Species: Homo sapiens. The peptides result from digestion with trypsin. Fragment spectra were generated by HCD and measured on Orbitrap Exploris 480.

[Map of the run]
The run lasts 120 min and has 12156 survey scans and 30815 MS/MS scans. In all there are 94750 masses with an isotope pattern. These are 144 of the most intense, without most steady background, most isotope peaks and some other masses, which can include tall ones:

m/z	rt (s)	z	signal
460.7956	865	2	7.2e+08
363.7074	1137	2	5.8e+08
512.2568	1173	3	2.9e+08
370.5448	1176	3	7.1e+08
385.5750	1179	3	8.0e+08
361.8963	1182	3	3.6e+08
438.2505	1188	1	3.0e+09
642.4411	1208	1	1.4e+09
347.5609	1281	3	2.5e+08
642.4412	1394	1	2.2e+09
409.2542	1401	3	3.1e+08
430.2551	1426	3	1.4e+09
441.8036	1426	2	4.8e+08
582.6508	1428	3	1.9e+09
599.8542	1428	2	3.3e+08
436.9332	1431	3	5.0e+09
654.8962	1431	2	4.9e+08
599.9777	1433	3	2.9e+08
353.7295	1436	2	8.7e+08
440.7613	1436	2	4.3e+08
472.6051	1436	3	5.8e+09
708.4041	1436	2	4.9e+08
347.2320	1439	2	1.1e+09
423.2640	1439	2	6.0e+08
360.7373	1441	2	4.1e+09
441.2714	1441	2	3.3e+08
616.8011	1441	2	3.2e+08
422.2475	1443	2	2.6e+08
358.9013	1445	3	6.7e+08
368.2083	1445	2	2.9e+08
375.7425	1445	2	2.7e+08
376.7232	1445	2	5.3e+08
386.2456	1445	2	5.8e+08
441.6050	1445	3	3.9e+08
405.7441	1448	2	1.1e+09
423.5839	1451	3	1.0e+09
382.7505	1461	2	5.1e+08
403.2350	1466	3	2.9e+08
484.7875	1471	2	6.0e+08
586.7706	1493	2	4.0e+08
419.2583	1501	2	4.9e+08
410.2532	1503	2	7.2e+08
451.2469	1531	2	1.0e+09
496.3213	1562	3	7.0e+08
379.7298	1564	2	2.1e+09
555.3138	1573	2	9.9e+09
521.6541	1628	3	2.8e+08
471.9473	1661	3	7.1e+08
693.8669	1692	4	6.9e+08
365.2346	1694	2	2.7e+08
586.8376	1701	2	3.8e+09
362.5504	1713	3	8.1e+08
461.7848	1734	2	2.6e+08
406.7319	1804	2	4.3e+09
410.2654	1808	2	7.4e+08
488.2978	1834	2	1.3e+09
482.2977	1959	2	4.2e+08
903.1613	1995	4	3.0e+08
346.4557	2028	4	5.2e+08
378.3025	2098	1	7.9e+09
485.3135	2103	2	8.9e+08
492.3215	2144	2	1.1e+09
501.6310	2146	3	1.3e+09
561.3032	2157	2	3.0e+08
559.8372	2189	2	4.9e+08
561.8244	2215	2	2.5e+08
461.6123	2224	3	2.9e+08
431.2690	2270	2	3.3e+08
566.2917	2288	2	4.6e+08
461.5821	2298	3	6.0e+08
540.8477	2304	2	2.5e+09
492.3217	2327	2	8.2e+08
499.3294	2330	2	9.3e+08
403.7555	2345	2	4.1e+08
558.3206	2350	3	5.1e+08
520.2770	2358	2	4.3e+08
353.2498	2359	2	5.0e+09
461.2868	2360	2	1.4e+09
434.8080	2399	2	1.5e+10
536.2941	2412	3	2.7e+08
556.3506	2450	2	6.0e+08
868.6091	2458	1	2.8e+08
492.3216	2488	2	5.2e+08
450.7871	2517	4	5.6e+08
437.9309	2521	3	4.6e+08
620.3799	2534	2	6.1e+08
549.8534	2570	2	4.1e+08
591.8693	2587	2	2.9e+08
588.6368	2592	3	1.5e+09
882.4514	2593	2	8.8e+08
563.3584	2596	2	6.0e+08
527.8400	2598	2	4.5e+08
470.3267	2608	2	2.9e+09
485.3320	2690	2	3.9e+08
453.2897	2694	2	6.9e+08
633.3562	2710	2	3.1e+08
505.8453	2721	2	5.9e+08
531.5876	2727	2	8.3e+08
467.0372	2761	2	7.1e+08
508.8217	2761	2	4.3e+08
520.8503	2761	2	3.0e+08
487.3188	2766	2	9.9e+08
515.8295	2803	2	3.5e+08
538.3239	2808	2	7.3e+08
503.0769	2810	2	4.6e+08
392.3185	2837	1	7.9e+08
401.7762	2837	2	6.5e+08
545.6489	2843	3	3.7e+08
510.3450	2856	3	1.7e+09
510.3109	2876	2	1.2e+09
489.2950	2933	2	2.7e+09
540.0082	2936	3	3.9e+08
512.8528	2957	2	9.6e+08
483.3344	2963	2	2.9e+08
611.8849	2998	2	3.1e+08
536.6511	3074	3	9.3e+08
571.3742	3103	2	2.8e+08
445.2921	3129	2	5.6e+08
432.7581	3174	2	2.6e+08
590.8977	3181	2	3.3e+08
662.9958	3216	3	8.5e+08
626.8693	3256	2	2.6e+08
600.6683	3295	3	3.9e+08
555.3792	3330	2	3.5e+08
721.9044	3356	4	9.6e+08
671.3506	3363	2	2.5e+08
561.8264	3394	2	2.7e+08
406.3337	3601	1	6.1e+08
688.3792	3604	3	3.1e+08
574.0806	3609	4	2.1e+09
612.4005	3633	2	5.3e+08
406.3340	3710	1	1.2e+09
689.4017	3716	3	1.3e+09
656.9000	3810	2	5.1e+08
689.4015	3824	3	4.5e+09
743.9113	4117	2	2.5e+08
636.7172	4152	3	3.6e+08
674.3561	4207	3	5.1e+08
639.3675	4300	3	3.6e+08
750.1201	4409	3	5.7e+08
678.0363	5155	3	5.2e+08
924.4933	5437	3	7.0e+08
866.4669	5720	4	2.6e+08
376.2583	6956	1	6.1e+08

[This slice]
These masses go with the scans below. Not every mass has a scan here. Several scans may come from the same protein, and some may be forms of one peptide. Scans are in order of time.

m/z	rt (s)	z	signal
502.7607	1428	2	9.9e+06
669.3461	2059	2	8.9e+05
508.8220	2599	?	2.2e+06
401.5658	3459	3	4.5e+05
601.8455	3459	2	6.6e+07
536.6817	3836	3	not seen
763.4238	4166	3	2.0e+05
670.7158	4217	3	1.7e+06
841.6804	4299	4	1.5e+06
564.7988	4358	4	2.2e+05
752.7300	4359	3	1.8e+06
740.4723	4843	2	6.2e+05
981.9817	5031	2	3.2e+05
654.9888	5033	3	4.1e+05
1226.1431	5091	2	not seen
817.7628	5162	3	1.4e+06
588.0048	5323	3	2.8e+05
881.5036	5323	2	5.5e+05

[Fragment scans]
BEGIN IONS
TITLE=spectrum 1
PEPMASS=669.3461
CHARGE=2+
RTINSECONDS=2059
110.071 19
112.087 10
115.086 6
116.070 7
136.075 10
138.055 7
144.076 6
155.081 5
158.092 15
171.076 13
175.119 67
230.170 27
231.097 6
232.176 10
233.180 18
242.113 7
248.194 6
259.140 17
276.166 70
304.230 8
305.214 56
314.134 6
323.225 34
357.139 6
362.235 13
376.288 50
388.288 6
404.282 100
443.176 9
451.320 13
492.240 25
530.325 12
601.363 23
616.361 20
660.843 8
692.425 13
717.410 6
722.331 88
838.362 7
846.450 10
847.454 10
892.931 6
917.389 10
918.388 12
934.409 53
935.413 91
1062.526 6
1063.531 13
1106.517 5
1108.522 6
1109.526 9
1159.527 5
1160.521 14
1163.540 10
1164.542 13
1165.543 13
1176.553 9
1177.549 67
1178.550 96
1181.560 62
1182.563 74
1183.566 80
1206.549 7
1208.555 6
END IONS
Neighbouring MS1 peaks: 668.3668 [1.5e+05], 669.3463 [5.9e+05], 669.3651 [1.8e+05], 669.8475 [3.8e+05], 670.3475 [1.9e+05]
Putative peptide: [TMTpro]-VPDTESETR [99%]
Peak assignments: b1 = 404.282; y6 = 722.331; y2 = 276.166; y1 = 175.119; cleaved tag = 305.214; y8 = 934.409; a1 = 376.288; y4 = 492.240; b3 = 616.361; y2-NH3 = 259.140; y1-NH3 = 158.092; imm. R-NH3 = 112.087; y8-NH3 = 917.389; b5 isotope = 847.454; b5 = 846.450; internal PDTE = 443.176; b4 = 717.410; internal PDT = 314.134; b7 = 1062.526

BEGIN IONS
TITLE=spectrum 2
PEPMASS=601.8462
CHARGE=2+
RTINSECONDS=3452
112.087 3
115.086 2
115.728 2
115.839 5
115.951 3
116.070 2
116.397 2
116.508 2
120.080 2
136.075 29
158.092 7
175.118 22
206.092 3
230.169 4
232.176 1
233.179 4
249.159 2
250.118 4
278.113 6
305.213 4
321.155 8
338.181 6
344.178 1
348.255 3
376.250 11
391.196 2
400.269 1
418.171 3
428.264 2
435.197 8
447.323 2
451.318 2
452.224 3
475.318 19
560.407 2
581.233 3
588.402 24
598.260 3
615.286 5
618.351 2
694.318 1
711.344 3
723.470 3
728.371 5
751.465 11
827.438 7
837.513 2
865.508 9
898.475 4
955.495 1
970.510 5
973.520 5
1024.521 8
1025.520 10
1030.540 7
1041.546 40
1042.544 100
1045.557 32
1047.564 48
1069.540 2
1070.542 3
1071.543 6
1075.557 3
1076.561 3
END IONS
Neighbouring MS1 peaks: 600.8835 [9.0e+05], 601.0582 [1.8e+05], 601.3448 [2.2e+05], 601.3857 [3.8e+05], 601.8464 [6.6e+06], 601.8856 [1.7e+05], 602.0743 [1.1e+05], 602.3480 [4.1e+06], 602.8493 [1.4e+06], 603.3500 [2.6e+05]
Putative peptide: [TMTpro]-AVLYNYR [99%]
Peak assignments: imm. Y = 136.075; b3 = 588.402; y1 = 175.118; b2 = 475.318; b1 = 376.250; b4 = 751.465; b5 = 865.508; y2-NH3 = 321.155; y3-NH3 = 435.197; y6 = 827.438; y1-NH3 = 158.092; y2 = 338.181; y5 = 728.371; y4 = 615.286; cleaved tag = 305.213; y4-NH3 = 598.260; imm. R-NH3 = 112.087; y3 = 452.224; a1 = 348.255; y5-NH3 = 711.344; a4 = 723.470; internal LYN = 391.196; a3 = 560.407; a5 = 837.513; a2 = 447.323

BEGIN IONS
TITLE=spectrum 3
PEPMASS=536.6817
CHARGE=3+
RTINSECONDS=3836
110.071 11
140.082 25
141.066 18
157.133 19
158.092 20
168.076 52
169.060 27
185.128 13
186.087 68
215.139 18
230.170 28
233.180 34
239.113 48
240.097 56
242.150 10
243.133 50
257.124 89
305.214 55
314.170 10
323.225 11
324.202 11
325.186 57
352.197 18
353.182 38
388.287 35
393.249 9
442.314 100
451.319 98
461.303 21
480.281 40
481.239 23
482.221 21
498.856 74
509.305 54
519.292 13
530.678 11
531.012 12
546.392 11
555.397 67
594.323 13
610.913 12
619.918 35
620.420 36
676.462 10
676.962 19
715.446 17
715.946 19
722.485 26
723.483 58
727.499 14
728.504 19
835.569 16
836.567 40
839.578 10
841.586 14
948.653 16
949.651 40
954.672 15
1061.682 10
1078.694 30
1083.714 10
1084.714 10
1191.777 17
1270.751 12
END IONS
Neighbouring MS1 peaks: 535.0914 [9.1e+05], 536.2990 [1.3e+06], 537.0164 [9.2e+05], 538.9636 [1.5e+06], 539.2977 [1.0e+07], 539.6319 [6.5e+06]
Putative peptide: QGALELIK[TMTpro]K[TMTpro] [99%]
Peak assignments: y2++ = 442.314; y1 = 451.319; b3 = 257.124; y3++ = 498.856; b2 = 186.087; y4++ = 555.397; b3-NH3 = 240.097; cleaved tag = 305.214; b2-H2O = 168.076; internal LE = 243.133; b3-H2O = 239.113; b4-NH3 = 353.182; y5++ isotope = 620.420; y5++ = 619.918; b2-NH3 = 169.060; b5-H2O = 481.239; b5-NH3 = 482.221; a2 = 158.092; internal AL-CO = 157.133; internal LE-CO = 215.139; b4-H2O = 352.197; internal AL = 185.128; b6-H2O = 594.323; precursor-H2O+++ isotope = 531.012; y5-H2O++ = 610.913; precursor-H2O+++ = 530.678; internal IK[TMTpro] = 546.392; internal ALE = 314.170; internal GAL = 242.150; y6++ = 676.462

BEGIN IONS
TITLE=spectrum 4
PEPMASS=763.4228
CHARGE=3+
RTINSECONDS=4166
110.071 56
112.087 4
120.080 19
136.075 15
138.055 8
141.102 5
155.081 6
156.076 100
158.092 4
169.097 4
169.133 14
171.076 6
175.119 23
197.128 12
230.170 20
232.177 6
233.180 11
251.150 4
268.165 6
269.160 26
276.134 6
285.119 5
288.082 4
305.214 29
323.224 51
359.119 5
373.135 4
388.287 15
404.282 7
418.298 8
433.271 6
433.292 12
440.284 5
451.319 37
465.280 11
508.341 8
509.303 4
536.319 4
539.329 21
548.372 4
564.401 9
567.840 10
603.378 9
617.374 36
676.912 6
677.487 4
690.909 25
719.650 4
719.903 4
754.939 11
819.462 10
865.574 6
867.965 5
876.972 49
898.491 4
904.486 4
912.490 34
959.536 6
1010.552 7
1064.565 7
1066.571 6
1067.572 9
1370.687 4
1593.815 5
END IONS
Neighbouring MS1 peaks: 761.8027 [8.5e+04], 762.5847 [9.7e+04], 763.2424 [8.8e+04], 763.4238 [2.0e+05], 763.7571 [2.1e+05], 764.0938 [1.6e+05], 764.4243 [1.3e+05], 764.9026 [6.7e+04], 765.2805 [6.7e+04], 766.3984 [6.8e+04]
Putative peptide: [TMTpro]-QK[TMTpro]PDGVFQEDAPVIH [99%]
Peak assignments: y1 = 156.076; imm. H = 110.071; b10++ = 876.972; b6++ = 617.374; b11++ = 912.490; cleaved tag = 305.214; y2 = 269.160; b7++ = 690.909; b4++ = 539.329; imm. F = 120.080; internal PV-CO = 169.133; internal PV = 197.128; b2++ = 433.292; b8++ = 754.939; y4 = 465.280; b5++ = 567.840; b9++ = 819.462; b13++ = 1010.552; b1 = 433.271; internal APV = 268.165; b2 = 865.574; internal FQ = 276.134; b10-H2O++ = 867.965; internal AP-CO = 141.102; y2-H2O = 251.150; internal QED = 373.135; y5 = 536.319; internal AP = 169.097

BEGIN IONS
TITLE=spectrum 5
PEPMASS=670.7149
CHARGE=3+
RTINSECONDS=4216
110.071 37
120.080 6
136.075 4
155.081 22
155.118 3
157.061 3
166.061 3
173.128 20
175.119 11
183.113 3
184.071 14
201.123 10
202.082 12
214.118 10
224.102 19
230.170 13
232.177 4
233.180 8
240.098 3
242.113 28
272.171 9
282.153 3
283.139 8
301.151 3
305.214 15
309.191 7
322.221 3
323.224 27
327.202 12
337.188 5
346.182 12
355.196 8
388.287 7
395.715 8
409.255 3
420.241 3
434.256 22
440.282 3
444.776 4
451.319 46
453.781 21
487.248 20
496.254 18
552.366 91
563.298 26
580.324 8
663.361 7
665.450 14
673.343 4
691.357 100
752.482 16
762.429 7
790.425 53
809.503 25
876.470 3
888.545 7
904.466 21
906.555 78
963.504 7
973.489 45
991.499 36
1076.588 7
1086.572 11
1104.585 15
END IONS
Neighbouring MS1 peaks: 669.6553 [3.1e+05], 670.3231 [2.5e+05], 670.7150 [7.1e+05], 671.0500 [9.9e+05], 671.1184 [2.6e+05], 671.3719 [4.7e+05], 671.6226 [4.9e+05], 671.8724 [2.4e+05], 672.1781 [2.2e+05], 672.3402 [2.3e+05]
Putative peptide: [TMTpro]-EEQVNSLPGSITK[TMTpro] [99%]
Peak assignments: b3 = 691.357; y2 = 552.366; y6 = 906.555; b4 = 790.425; y1 = 451.319; b6-H2O = 973.489; b6 = 991.499; internal PGS = 242.113; b2 = 563.298; y5 = 809.503; internal PG = 155.081; b1 = 434.256; b5 = 904.466; y6++ = 453.781; internal SL-CO = 173.128; internal PGS-H2O = 224.102; y4 = 752.482; b7 = 1104.585; cleaved tag = 305.214; internal NS-H2O = 184.071; y3 = 665.450; internal NS = 202.082; b7-H2O = 1086.572; internal SL = 201.123; internal VN = 214.118; internal SLPG = 355.196; internal VNS-H2O = 283.139; a7 = 1076.588; a4 = 762.429; a6 = 963.504; y6-H2O = 888.545; a3 = 663.361; b3-H2O = 673.343; y6-H2O++ = 444.776; internal SL-H2O = 183.113; a5 = 876.470; internal VNS = 301.151

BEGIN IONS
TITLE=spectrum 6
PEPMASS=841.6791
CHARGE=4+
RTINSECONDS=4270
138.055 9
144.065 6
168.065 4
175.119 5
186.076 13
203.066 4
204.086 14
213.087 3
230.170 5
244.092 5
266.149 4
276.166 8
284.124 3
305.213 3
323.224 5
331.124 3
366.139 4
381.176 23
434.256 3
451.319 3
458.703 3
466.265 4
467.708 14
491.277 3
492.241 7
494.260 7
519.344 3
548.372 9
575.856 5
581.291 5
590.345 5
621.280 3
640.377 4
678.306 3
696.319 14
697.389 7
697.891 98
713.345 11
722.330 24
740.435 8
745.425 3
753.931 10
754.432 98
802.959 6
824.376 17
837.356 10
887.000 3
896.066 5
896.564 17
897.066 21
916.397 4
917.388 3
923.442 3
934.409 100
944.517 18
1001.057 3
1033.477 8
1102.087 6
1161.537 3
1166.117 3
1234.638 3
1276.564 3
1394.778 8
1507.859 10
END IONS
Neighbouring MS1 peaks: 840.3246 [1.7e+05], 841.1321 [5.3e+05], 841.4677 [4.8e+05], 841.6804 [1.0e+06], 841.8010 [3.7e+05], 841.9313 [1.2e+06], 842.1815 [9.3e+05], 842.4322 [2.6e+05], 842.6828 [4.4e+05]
Against scan 1, this peptide measures about 2026.01 Da heavier. Recurring here: that scan's y1, y2, y4, y6 and y8.
Putative peptide: [TMTpro]-EGVQK[TMTpro]EDIPPADLSDQVPDTESETR [99%]
Peak assignments: y8 = 934.409; b8++ = 754.432; b7++ = 697.891; y6 = 722.330; internal PPAD = 381.176; b12++ = 944.517; y8++ = 467.708; b8 = 1507.859; y7 = 837.356; y9 = 1033.477; y2 = 276.166; b7 = 1394.778; internal PPADL = 494.260; y4 = 492.241; b9++ = 802.959; b15++ = 1102.087; y1 = 175.119; b5++ = 575.856; internal PPADLS = 581.291; internal DQ = 244.092; b3 = 590.345; internal PPA = 266.149; b6++ = 640.377; y8-H2O = 916.397; internal SD = 203.066; y10 = 1161.537; b2 = 491.277; internal PAD = 284.124; internal PD = 213.087; b1 = 434.256; b13++ = 1001.057; y5 = 621.280; y8-H2O++ = 458.703; cleaved tag = 305.213; b8-H2O++ = 745.425; y11 = 1276.564; b11++ = 887.000; y8-NH3 = 917.388; internal SDQ = 331.124; b16++ = 1166.117

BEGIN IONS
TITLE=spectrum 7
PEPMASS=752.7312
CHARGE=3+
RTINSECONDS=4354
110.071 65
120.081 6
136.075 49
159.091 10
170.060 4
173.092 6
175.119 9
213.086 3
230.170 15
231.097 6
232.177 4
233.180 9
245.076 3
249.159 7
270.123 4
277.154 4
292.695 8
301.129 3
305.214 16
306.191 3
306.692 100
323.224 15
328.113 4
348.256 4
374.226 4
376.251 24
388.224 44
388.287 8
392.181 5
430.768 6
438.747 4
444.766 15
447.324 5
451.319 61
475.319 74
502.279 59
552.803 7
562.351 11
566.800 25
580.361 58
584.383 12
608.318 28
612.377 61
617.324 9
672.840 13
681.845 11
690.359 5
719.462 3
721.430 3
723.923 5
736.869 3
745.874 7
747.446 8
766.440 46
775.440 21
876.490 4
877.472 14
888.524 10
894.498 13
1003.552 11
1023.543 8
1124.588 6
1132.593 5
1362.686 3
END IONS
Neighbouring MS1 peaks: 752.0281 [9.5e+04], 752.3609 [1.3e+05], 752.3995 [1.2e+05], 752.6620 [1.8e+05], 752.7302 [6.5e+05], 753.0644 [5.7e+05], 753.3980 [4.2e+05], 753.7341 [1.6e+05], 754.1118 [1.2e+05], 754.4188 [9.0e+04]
Putative peptide: [TMTpro]-AVHYLDETEQWEK[TMTpro] [99%]
Peak assignments: b3++ = 306.692; b2 = 475.319; imm. H = 110.071; y1 = 451.319; b3 = 612.377; b6++ = 502.279; y2 = 580.361; imm. Y = 136.075; y3 = 766.440; b4++ = 388.224; b8-H2O++ = 608.318; b7++ = 566.800; b1 = 376.251; b4 = 775.440; cleaved tag = 305.214; b5++ = 444.766; y4-NH3 = 877.472; b9-H2O++ = 672.840; y4 = 894.498; a3 = 584.383; b6 = 1003.552; b9++ = 681.845; y2-H2O = 562.351; b5 = 888.524; imm. W = 159.091; b8++ = 617.324; a4 = 747.446; y5 = 1023.543; internal YL-CO = 249.159; b10++ = 745.874; y6 = 1124.588; internal ET = 231.097; b7 = 1132.593; a2 = 447.324; internal YLD = 392.181; y4-H2O++ = 438.747; internal YL = 277.154; y4-H2O = 876.490; a1 = 348.256; internal DE = 245.076; internal HY = 301.129; internal ET-H2O = 213.086; b10-H2O++ = 736.869; b9 = 1362.686

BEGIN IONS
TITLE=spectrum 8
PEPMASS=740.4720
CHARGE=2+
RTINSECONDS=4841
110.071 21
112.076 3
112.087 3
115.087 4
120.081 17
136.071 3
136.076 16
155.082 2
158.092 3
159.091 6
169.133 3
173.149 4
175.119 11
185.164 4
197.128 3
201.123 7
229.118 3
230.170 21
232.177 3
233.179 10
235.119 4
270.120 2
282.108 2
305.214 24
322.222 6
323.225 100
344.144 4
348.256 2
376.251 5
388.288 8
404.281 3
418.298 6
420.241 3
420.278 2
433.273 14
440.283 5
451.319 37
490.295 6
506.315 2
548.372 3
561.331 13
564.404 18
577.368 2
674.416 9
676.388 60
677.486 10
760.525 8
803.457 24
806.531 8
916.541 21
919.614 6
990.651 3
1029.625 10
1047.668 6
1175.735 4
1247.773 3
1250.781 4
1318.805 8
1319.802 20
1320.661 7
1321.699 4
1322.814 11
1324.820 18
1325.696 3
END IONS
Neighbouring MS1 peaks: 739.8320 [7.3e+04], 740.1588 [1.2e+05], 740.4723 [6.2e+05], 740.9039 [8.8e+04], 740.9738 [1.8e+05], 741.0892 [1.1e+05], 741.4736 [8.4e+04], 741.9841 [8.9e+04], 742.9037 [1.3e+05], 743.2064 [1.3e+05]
Putative peptide: [TMTpro]-QGALELIK[TMTpro] [99%]
Peak assignments: y1 = 451.319; cleaved tag = 305.214; b5 = 803.457; b6 = 916.541; y2 = 564.404; b1 = 433.273; b3 = 561.331; b7 = 1029.625; y3 = 677.486; b4 = 674.416; y4 = 806.531; y5 = 919.614; y7 = 1047.668; b2 = 490.295; y6 = 990.651

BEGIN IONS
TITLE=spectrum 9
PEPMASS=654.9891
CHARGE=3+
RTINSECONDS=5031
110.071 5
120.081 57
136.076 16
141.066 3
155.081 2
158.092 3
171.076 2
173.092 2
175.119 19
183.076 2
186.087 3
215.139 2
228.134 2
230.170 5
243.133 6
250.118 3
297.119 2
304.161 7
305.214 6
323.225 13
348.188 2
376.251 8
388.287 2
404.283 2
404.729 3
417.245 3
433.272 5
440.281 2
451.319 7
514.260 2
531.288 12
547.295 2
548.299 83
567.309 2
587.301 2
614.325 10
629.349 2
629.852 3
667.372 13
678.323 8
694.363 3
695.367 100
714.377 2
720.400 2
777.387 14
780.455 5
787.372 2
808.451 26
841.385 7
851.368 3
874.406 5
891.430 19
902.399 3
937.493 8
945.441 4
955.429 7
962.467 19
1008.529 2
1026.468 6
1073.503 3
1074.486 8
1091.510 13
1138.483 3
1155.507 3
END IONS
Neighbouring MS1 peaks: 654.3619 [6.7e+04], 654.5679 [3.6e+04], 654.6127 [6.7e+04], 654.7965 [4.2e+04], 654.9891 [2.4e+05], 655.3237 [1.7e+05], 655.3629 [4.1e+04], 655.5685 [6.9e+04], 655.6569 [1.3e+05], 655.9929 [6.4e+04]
Putative peptide: [TMTpro]-AGDFLEANYM[Oxidation]NLQ[Deamidated]R [99%]
Peak assignments: b4 = 695.367; b3 = 548.299; imm. F = 120.081; b5 = 808.451; y1 = 175.119; y8-CH4SO = 962.467; y7-CH4SO = 891.430; imm. Y = 136.076; y6-CH4SO = 777.387; y9-CH4SO = 1091.510; a4 = 667.372; y4 = 531.288; y5-CH4SO = 614.325; b6 = 937.493; b1 = 376.251; y5 = 678.323; y2 = 304.161; y7 = 955.429; y6 = 841.385; cleaved tag = 305.214; y8 = 1026.468; internal LE = 243.133; a5 = 780.455; b2 = 433.272; y3 = 417.245; y9 = 1155.507; internal AN = 186.087; y9-NH3 = 1138.483; y1-NH3 = 158.092; b7 = 1008.529; y4-NH3 = 514.260; internal NL = 228.134; internal LE-CO = 215.139

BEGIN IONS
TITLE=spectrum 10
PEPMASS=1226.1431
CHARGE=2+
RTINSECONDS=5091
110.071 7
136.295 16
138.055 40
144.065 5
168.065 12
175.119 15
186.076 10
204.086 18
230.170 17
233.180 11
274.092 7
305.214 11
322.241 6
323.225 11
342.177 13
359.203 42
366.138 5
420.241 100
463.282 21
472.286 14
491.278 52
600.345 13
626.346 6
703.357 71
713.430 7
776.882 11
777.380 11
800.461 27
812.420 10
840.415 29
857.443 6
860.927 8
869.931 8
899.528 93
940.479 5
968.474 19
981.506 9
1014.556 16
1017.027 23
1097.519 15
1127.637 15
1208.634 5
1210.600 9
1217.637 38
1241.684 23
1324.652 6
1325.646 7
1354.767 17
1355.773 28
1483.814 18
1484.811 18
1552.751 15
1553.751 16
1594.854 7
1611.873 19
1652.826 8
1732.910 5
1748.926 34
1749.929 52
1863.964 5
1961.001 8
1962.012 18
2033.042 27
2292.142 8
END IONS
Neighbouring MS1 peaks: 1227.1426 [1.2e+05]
Putative peptide: [TMTpro]-DAPDHQELNLDVSLQLPSR [99%]
Peak assignments: b1 = 420.241; y8 = 899.528; b4 = 703.357; b2 = 491.278; y15 isotope = 1749.929; y3 = 359.203; precursor-NH3++ = 1217.637; y15 = 1748.926; b5 = 840.415; y7 = 800.461; y11 = 1241.684; a2 = 463.282; b6 = 968.474; y14 = 1611.873; y13 isotope = 1484.811; y13 = 1483.814; y17 isotope = 1962.012; y12 = 1354.767; y9 = 1014.556; b11 isotope = 1553.751; y1 = 175.119; b11 = 1552.751; y10 = 1127.637; b7 = 1097.519; y4 = 472.286; y3-NH3 = 342.177; y5 = 600.345; b11++ isotope = 777.380; cleaved tag = 305.214; b11++ = 776.882; a5 = 812.420; b8 = 1210.600; y17 = 1961.001; b13-H2O++ = 860.927; b13++ = 869.931; imm. H = 110.071; b9 isotope = 1325.646; y6 = 713.430; y14-NH3 = 1594.854; b9 = 1324.652; a6 = 940.479; y16 = 1863.964

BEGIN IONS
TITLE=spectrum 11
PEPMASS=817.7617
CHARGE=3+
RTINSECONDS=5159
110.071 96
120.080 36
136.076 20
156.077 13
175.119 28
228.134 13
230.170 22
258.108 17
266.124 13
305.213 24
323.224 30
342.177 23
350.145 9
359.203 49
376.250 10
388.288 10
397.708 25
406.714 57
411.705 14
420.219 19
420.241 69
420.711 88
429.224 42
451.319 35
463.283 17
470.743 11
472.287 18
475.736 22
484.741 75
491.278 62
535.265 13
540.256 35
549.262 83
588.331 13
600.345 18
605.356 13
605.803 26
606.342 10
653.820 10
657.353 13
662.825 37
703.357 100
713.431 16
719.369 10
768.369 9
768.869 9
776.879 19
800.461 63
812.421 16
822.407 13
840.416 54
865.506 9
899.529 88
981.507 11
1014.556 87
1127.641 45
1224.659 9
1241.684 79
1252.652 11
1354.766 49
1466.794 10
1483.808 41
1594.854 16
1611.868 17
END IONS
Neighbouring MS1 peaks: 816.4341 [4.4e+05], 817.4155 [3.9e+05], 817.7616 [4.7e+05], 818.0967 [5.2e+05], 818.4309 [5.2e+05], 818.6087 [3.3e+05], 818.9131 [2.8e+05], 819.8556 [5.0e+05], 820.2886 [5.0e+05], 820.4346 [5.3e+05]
The same neutral mass as scan 10, in a different charge state. The peaks in common include scan 10's y7, y8, y9, y10, y11, y12, y13 and y14.
Putative peptide: [TMTpro]-DAPDHQELNLDVSLQLPSR [99%]
Peak assignments: b4 = 703.357; imm. H = 110.071; b5++ = 420.711; y8 = 899.529; y9 = 1014.556; b7++ = 549.262; y11 = 1241.684; b6++ = 484.741; b1 = 420.241; y7 = 800.461; b2 = 491.278; b5 = 840.416; y3 = 359.203; y12 = 1354.766; y10 = 1127.641; y13 = 1483.808; b9++ = 662.825; b7-H2O++ = 540.256; y1 = 175.119; b8++ = 605.803; cleaved tag = 305.213; y3-NH3 = 342.177; b6-H2O++ = 475.736; b11++ = 776.879; y4 = 472.287; y5 = 600.345; a2 = 463.283; internal QE = 258.108; y14 = 1611.868; y14-NH3 = 1594.854; y6 = 713.431; a5 = 812.421; b5-H2O++ = 411.705; b3 = 588.331; b5-H2O = 822.407; y4-NH3++ = 228.134; internal HQ = 266.124; b9-H2O++ = 653.820; b10++ = 719.369; y13-NH3 = 1466.794; y11-NH3 = 1224.659; b11-NH3++ isotope = 768.869; internal PDH = 350.145; b11-NH3++ = 768.369

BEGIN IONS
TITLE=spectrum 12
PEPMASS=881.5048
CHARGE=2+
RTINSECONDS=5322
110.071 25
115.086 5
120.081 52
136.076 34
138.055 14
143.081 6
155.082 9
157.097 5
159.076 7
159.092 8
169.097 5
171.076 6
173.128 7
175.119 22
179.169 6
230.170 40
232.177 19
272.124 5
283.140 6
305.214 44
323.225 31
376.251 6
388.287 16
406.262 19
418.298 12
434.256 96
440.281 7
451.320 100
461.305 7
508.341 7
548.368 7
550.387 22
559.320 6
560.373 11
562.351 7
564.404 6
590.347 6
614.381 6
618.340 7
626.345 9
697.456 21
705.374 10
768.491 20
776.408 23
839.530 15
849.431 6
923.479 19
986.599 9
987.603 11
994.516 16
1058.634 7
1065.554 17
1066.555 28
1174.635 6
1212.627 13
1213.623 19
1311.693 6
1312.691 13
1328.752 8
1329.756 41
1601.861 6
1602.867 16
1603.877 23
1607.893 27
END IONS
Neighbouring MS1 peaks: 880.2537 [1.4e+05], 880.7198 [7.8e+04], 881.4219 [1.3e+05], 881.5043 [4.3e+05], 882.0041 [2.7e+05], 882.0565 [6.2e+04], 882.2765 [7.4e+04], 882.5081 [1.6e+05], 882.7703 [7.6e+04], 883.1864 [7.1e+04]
Putative peptide: [TMTpro]-Q[Deamidated]PSSAFAAFVK[TMTpro] [99%]
Peak assignments: y1 = 451.320; b1 = 434.256; imm. F = 120.081; cleaved tag = 305.214; b5 = 776.408; y2 = 550.387; y3 = 697.456; y4 = 768.491; a1 = 406.262; b6 = 923.479; b8 = 1065.554; b7 = 994.516; y5 = 839.530; b9 = 1212.627; y6 isotope = 987.603; b4 = 705.374; y6 = 986.599; y10 = 1328.752; internal SA = 159.076; b3 = 618.340; b10 = 1311.693; internal AA = 143.081; a3 = 590.347; internal AA-CO = 115.086; internal PSS = 272.124

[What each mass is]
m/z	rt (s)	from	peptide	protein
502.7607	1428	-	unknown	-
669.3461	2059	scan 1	[TMTpro]-VPDTESETR	C3
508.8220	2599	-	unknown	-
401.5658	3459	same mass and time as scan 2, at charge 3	[TMTpro]-AVLYNYR	C3
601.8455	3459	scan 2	[TMTpro]-AVLYNYR	C3
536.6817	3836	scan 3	QGALELIK[TMTpro]K[TMTpro]	C3
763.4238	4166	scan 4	[TMTpro]-QK[TMTpro]PDGVFQEDAPVIH	C3
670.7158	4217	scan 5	[TMTpro]-EEQVNSLPGSITK[TMTpro]	C3
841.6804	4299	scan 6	[TMTpro]-EGVQK[TMTpro]EDIPPADLSDQVPDTESETR	C3
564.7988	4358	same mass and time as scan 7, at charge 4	[TMTpro]-AVHYLDETEQWEK[TMTpro]	C3
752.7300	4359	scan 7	[TMTpro]-AVHYLDETEQWEK[TMTpro]	C3
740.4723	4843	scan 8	[TMTpro]-QGALELIK[TMTpro]	C3
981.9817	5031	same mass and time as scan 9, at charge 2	[TMTpro]-AGDFLEANYM[Oxidation]NLQ[Deamidated]R	C3
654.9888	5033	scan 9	[TMTpro]-AGDFLEANYM[Oxidation]NLQ[Deamidated]R	C3
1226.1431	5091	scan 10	[TMTpro]-DAPDHQELNLDVSLQLPSR	C3
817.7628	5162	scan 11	[TMTpro]-DAPDHQELNLDVSLQLPSR	C3
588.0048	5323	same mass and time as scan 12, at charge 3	[TMTpro]-Q[Deamidated]PSSAFAAFVK[TMTpro]	C3
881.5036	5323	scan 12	[TMTpro]-Q[Deamidated]PSSAFAAFVK[TMTpro]	C3

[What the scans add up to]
- Scans 1, 2, 3, 4, 5, 6, 7, 8, 9, 10, 11 and 12: 11 peptides of Complement C3 (C3, P01024). These scans cover residues 849-855, 955-979, 1024-1036, 1043-1051, 1061-1071, 1112-1126, 1159-1185 and 1285-1303 of its 1663 residues.